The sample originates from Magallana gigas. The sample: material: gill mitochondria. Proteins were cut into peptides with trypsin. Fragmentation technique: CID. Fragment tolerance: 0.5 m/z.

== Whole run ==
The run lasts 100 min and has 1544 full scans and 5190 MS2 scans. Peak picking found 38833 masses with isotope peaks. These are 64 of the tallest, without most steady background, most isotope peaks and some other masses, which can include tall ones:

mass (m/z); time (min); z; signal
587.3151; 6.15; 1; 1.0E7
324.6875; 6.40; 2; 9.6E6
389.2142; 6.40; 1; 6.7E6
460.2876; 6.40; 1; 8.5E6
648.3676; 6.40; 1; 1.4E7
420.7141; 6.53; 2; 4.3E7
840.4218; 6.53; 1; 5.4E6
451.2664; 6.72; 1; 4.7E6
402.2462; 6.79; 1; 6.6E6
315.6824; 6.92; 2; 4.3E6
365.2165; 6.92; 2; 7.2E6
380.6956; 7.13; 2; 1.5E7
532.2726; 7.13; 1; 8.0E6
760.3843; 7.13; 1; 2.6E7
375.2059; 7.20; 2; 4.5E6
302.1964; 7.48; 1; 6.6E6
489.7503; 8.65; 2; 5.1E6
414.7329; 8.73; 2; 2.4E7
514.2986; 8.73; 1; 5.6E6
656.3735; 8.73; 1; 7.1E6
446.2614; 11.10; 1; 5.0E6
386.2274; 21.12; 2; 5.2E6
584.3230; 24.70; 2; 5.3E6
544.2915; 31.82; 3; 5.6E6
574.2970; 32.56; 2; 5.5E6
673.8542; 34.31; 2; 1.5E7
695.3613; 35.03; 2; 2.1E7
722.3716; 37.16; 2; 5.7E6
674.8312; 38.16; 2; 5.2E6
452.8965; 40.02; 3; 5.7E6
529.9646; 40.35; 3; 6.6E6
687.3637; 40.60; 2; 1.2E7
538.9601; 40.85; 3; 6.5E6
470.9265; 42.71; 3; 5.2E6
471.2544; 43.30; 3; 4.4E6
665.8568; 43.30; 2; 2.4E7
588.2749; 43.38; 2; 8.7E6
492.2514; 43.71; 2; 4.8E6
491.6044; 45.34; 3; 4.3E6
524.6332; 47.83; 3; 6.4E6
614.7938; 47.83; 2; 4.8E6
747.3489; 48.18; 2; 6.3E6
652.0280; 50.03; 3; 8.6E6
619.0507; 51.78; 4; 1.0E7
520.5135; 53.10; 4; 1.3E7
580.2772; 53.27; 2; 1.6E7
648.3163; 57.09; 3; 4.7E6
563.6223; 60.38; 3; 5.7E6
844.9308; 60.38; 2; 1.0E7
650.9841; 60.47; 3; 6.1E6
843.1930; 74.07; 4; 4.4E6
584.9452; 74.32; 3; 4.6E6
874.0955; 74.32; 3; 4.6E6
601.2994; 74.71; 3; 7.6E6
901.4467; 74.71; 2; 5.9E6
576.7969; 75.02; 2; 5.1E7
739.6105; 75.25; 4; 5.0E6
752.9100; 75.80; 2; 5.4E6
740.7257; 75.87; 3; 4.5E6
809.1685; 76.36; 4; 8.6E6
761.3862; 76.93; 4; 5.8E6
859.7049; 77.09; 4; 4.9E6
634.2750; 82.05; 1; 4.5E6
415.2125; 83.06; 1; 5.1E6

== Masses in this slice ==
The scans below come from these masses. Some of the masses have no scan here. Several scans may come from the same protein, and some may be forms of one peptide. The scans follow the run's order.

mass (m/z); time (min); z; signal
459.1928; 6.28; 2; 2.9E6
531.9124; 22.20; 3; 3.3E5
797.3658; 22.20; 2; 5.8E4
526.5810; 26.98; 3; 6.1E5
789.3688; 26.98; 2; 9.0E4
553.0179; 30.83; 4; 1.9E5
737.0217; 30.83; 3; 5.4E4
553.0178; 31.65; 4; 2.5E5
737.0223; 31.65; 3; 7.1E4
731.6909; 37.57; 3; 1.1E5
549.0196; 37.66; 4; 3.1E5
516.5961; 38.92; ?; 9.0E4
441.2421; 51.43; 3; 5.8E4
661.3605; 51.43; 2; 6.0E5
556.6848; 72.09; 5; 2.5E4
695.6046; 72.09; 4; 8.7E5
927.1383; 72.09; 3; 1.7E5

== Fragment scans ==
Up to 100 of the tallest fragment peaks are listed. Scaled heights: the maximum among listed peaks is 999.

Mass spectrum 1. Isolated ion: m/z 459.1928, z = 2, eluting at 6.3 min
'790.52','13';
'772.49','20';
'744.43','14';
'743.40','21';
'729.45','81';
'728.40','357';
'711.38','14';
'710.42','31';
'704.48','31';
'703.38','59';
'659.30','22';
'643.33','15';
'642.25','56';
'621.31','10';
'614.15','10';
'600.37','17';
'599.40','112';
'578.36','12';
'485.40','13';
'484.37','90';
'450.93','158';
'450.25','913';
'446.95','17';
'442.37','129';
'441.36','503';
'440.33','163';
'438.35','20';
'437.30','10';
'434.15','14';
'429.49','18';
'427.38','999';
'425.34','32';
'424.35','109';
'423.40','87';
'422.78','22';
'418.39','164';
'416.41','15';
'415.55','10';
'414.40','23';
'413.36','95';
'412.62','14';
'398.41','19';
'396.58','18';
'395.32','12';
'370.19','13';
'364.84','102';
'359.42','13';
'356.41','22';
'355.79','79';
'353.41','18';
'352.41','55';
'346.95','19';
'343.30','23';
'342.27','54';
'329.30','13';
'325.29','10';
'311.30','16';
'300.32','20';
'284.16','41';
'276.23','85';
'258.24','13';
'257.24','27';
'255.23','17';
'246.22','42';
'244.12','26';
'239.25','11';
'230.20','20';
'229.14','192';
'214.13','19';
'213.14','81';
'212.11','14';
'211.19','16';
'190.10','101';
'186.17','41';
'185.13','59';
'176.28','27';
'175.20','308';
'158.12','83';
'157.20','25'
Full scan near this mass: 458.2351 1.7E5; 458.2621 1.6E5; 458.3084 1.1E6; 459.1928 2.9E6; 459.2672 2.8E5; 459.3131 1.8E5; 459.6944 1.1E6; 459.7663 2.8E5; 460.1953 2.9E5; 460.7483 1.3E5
Top hit: (ac)-M(ox)EDAHTR (high)
Fragment annotation: y1 at 175.20; y2 at 276.23; y3 at 413.36; y4 at 484.37; y5 at 599.40; y5^2+ at 300.32; y6 at 728.40; y6^2+ at 364.84; b1 at 190.10; b5 at 642.25; b6 at 743.40; y1-18 at 157.20; y1-17 at 158.12; y6-18 at 710.42; precursor-18^2+ at 450.25; y3 M+1 at 414.40; y4 M+1 at 485.40; y5 M+1 at 600.37; b5 M+1 at 643.33; y6 M+1 at 729.45

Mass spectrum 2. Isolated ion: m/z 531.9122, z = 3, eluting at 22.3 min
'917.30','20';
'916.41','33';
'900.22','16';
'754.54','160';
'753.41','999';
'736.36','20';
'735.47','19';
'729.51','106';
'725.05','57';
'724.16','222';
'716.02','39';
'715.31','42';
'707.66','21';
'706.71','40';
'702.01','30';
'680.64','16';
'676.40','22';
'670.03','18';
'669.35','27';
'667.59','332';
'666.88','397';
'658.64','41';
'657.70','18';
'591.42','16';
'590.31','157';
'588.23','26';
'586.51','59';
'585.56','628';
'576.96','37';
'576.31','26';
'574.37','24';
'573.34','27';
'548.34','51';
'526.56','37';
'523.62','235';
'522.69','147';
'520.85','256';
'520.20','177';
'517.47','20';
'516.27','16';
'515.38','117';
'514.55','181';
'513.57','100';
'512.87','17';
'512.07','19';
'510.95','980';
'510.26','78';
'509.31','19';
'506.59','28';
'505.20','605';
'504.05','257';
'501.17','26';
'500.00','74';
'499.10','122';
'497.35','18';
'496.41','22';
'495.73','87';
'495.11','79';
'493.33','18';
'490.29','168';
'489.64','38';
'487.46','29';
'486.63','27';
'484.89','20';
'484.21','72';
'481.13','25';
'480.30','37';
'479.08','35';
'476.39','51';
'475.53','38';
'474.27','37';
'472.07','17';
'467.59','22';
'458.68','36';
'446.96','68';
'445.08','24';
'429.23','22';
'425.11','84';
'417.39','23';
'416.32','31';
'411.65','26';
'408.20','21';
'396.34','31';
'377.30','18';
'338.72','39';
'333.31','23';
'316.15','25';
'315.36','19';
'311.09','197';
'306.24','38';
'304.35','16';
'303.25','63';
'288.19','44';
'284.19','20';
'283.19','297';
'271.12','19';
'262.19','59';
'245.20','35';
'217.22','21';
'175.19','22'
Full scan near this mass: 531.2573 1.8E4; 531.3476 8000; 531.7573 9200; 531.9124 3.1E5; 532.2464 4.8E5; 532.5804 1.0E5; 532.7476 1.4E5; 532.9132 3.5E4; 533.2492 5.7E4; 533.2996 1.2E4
Top hit: M(ox)NYYNTDKSNLSK (high)
Fragment annotation: y5 at 548.34; y6 at 676.40; y6^2+ at 338.72; y9^2+ at 504.05; y10^2+ at 585.56; y11^2+ at 666.88; b2 at 262.19; b3 at 425.11; b4 at 588.23; b8^2+ at 523.62; y12^2+ or b12^2+ at 724.16

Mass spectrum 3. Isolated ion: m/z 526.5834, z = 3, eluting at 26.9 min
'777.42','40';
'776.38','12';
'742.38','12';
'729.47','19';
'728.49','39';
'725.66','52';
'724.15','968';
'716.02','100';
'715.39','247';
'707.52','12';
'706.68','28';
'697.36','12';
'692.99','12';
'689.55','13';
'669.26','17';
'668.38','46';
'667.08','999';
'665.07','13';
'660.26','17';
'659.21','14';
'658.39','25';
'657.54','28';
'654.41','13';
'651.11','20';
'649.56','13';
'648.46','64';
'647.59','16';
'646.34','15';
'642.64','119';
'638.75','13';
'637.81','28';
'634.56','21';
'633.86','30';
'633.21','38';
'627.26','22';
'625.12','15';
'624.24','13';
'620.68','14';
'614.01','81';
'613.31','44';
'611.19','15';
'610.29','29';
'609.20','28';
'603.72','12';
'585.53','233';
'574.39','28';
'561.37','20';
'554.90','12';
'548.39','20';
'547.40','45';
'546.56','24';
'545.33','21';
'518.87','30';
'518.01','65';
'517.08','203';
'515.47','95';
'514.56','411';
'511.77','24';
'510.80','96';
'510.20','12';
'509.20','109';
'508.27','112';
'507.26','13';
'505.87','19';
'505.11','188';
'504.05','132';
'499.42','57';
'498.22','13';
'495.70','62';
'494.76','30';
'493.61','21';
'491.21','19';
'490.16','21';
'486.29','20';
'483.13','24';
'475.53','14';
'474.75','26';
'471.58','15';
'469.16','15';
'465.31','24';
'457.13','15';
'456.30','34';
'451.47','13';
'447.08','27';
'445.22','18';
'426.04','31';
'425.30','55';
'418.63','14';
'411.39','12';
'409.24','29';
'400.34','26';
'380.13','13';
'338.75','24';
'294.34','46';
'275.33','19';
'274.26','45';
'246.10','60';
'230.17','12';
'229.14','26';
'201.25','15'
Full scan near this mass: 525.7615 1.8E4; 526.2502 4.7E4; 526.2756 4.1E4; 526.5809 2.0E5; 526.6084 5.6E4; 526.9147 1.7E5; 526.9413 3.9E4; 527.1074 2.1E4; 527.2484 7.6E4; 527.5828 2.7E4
Relative to scan 2, this peptide measures about 15.99 Da lighter. Recurring here: scan 2's y9^2+, y10^2+ and y11^2+. Shifted by that mass: that scan's b2 to 246.10, b3 to 409.24.
Top hit: MNYYNTDKSNLSK (fairly high)
Fragment annotation: y9^2+ at 504.05; y10^2+ at 585.53; y11^2+ at 667.08; y12^2+ at 724.15; b2 at 246.10; b3 at 409.24

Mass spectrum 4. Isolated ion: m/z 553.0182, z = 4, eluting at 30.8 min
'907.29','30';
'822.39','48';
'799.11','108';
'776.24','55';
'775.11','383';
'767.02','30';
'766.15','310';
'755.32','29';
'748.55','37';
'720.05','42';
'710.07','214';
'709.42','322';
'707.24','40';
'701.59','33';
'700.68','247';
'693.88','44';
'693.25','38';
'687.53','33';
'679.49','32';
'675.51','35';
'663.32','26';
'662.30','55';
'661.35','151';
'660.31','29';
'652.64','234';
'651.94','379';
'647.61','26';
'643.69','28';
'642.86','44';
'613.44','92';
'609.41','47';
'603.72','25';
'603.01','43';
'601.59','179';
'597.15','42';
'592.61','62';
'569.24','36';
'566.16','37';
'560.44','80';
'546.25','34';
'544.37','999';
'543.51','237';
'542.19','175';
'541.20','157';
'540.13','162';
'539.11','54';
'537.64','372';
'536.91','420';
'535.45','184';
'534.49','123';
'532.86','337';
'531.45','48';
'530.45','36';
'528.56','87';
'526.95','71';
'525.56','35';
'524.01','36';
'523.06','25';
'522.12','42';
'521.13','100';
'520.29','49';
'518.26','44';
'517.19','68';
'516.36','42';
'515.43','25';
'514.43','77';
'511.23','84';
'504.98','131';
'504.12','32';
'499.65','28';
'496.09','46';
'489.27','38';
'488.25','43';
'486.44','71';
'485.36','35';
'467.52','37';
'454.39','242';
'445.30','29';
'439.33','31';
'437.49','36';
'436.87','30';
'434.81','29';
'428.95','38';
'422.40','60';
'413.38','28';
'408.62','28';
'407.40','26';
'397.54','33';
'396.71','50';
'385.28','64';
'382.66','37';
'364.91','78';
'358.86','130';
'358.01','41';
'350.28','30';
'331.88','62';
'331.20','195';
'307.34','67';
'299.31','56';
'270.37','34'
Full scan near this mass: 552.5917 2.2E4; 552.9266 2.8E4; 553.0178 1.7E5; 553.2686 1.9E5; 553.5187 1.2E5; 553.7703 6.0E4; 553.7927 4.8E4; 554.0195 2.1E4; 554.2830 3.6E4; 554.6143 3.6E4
Top hit: IRDEM(ox)MDTETEKTPLQQK (high)
Fragment annotation: y4 at 516.36; y5 at 613.44; y9^2+ at 536.91; y10^2+ at 601.59; y11^2+ at 651.94; y12^2+ at 709.42; y13^2+ at 775.11; b5 at 661.35; b5^2+ at 331.20; b7 at 907.29; b7^2+ at 454.39; b8^2+ at 504.98; b13^2+ at 799.11; b13^3+ at 532.86; b5 M+1 at 662.30

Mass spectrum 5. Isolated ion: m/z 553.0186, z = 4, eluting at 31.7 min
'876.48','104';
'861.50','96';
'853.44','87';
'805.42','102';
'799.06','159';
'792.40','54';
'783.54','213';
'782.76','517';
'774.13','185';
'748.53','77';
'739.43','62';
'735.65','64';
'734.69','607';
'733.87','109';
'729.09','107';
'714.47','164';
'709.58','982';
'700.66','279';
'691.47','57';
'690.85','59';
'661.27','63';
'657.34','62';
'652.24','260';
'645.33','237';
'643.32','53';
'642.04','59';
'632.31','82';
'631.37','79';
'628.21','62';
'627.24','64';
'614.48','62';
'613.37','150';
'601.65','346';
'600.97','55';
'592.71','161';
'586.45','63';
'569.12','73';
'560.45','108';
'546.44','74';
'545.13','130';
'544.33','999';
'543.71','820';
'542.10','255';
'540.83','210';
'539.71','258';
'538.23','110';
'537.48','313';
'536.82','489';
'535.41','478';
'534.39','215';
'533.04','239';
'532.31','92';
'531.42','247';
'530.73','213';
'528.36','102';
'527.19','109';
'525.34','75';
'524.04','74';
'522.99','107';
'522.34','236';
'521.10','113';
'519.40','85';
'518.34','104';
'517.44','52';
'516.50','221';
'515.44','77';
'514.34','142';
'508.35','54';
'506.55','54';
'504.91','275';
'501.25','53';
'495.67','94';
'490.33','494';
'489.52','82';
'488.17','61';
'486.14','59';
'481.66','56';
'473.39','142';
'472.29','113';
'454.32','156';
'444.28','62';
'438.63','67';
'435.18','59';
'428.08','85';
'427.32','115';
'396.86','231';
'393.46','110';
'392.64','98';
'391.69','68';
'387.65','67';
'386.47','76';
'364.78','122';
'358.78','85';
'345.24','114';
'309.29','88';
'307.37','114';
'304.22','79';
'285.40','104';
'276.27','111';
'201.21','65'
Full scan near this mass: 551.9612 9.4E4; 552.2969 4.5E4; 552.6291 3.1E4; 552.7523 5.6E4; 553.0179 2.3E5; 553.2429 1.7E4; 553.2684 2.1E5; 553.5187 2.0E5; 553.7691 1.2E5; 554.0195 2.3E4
The same precursor as scan 4. A modification may sit on another residue here, which would move the fragments between the two sites. Shared peaks include that scan's b7^2+, b8^2+, b13^2+, y5, y9^2+, y10^2+ and y12^2+.
Top hit: IRDEMM(ox)DTETEKTPLQQK (fairly high); alternatively IRDEM(ox)MDTETEKTPLQQK (very low)
The site of the modification is ambiguous.
Fragment annotation, assuming the first: y5 at 613.37; y6 at 714.47; y9^2+ at 536.82; y10^2+ at 601.65; y12^2+ at 709.58; y13^2+ at 782.76; b4 at 514.34; b5 at 645.33; b6 at 792.40; b6^2+ at 396.86; b7^2+ at 454.32; b8^2+ at 504.91; b12^2+ at 748.53; b13^2+ at 799.06; y4 or y13-18^3+ at 516.50; y5 M+1 at 614.48

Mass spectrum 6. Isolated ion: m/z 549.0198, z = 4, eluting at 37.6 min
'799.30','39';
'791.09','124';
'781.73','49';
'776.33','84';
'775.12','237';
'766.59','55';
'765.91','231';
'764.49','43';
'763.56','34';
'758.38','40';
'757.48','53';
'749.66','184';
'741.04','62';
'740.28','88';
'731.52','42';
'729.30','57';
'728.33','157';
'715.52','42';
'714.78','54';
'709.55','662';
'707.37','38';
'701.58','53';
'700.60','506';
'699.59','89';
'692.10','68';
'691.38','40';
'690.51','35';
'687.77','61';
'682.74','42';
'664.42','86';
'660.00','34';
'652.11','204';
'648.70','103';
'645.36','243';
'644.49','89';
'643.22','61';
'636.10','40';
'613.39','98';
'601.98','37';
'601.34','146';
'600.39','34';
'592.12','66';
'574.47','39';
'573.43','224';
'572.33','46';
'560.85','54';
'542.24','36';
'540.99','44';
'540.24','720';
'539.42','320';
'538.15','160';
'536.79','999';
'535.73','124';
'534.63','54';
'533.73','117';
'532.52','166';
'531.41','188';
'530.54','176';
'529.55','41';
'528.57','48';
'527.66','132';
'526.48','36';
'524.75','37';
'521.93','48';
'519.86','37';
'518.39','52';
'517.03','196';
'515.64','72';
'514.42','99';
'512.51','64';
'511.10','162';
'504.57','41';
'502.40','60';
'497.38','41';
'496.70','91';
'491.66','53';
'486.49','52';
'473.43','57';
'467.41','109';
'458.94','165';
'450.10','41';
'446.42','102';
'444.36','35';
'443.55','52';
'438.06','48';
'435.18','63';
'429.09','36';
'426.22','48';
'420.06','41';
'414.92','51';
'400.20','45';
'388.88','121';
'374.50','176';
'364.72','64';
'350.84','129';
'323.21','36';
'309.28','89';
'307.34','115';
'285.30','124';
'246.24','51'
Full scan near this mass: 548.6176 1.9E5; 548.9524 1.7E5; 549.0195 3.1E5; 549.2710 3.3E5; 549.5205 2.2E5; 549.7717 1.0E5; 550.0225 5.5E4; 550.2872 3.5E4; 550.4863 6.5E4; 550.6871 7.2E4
Compared with scan 4, this peptide measures about 15.99 Da lighter. The peaks in common include that scan's y5, y9^2+, y10^2+, y11^2+, y12^2+ and y13^2+. Moved by the same mass, divided by the ion's charge: that scan's b5 to 645.36, b7^2+ to 446.42, b8^2+ to 496.70, b13^2+ to 791.09.
Top hit: IRDEMMDTETEKTPLQQK (high)
Fragment annotation: y5 at 613.39; y5^2+ at 307.34; y9^2+ at 536.79; y10^2+ at 601.34; y11^2+ at 652.11; y12^2+ at 709.55; y13^2+ at 775.12; b4 at 514.42; b5 at 645.36; b6^2+ at 388.88; b7^2+ at 446.42; b8^2+ at 496.70; b12^2+ at 740.28; b13^2+ at 791.09; y12-18^2+ at 700.60

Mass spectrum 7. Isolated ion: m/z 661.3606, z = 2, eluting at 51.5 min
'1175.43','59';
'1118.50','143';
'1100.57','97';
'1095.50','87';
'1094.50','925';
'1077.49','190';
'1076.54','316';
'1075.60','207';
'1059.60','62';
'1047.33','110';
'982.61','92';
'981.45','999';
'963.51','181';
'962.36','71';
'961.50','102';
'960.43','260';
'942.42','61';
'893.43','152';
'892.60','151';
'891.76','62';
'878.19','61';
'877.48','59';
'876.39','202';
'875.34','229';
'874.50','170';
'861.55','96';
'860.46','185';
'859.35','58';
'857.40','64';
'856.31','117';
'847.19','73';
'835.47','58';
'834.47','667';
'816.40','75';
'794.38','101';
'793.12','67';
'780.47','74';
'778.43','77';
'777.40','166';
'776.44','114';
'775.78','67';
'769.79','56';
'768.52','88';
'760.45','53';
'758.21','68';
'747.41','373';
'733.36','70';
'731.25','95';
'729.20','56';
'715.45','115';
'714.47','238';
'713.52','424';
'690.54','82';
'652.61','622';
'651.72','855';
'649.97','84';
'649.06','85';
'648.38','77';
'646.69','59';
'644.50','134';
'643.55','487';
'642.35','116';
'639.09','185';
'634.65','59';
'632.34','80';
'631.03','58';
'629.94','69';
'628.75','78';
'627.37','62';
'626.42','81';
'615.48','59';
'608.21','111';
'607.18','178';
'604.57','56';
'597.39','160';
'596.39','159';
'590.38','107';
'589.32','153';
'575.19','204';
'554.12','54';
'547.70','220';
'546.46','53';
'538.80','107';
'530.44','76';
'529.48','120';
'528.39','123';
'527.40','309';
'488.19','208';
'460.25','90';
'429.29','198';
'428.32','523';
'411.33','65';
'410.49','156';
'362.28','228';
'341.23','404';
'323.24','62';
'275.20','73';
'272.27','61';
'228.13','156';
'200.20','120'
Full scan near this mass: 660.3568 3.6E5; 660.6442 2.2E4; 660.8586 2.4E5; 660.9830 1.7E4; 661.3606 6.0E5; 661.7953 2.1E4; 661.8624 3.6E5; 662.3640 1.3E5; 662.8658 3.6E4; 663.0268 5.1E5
Top hit: NILFSGTNISAGK (high)
Fragment annotation: y3 at 275.20; y4 at 362.28; y6 at 589.32; y8 at 747.41; y9 at 834.47; y10 at 981.45; y11 at 1094.50; b2 at 228.13; b3 at 341.23; b4 at 488.19; b5 at 575.19; b6 at 632.34; b7 at 733.36; b9 at 960.43; b11 at 1118.50; b12 at 1175.43; y9-18 at 816.40; b3-18 at 323.24; b9-18 at 942.42; b11-18 at 1100.57; a4 at 460.25; y9 M+1 at 835.47; b9 M+1 at 961.50; y10 M+1 at 982.61; y11 M+1 at 1095.50

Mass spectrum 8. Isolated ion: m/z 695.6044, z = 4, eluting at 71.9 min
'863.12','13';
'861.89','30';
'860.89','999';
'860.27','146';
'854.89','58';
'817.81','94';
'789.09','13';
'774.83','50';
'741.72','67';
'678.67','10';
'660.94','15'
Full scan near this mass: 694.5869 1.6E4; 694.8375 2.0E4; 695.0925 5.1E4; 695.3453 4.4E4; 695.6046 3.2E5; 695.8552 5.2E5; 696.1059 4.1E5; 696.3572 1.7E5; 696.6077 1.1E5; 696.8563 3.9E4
Top hit: TVEEVLEQFKVDEESGLTDEQVKK (fairly high)
Fragment annotation: y19^3+ at 741.72; y21^3+ at 817.81; y22^3+ at 860.89

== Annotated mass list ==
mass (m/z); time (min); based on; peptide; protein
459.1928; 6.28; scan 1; (ac)-M(ox)EDAHTR; Calcium-transporting ATPase (A0A8W8KGA5)
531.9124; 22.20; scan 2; M(ox)NYYNTDKSNLSK; Calcium-transporting ATPase (A0A8W8KGA5)
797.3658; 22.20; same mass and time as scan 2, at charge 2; M(ox)NYYNTDKSNLSK; Calcium-transporting ATPase (A0A8W8KGA5)
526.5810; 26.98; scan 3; MNYYNTDKSNLSK; Calcium-transporting ATPase (A0A8W8KGA5)
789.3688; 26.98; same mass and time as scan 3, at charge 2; MNYYNTDKSNLSK; Calcium-transporting ATPase (A0A8W8KGA5)
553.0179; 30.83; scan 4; IRDEM(ox)MDTETEKTPLQQK; Calcium-transporting ATPase (A0A8W8KGA5)
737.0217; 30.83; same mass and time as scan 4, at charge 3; IRDEM(ox)MDTETEKTPLQQK; Calcium-transporting ATPase (A0A8W8KGA5)
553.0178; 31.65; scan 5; IRDEMM(ox)DTETEKTPLQQK (site uncertain); Calcium-transporting ATPase (A0A8W8KGA5)
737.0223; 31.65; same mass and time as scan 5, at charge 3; IRDEMM(ox)DTETEKTPLQQK (site uncertain); Calcium-transporting ATPase (A0A8W8KGA5)
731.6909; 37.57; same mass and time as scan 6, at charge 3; IRDEMMDTETEKTPLQQK; Calcium-transporting ATPase (A0A8W8KGA5)
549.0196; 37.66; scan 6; IRDEMMDTETEKTPLQQK; Calcium-transporting ATPase (A0A8W8KGA5)
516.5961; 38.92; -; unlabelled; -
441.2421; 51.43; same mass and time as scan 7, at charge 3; NILFSGTNISAGK; Calcium-transporting ATPase (A0A8W8KGA5)
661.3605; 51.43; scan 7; NILFSGTNISAGK; Calcium-transporting ATPase (A0A8W8KGA5)
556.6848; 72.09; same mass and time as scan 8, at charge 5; TVEEVLEQFKVDEESGLTDEQVKK; a variant or close relative of Calcium-transporting ATPase (A0A8W8KGA5)
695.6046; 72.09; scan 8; TVEEVLEQFKVDEESGLTDEQVKK; a variant or close relative of Calcium-transporting ATPase (A0A8W8KGA5)
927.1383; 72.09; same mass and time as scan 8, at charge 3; TVEEVLEQFKVDEESGLTDEQVKK; a variant or close relative of Calcium-transporting ATPase (A0A8W8KGA5)

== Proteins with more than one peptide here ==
- Scans 1, 2, 3, 4, 5, 6, 7 and 8: 5 peptides of Calcium-transporting ATPase (A0A8W8KGA5, Magallana gigas) or of its close relatives.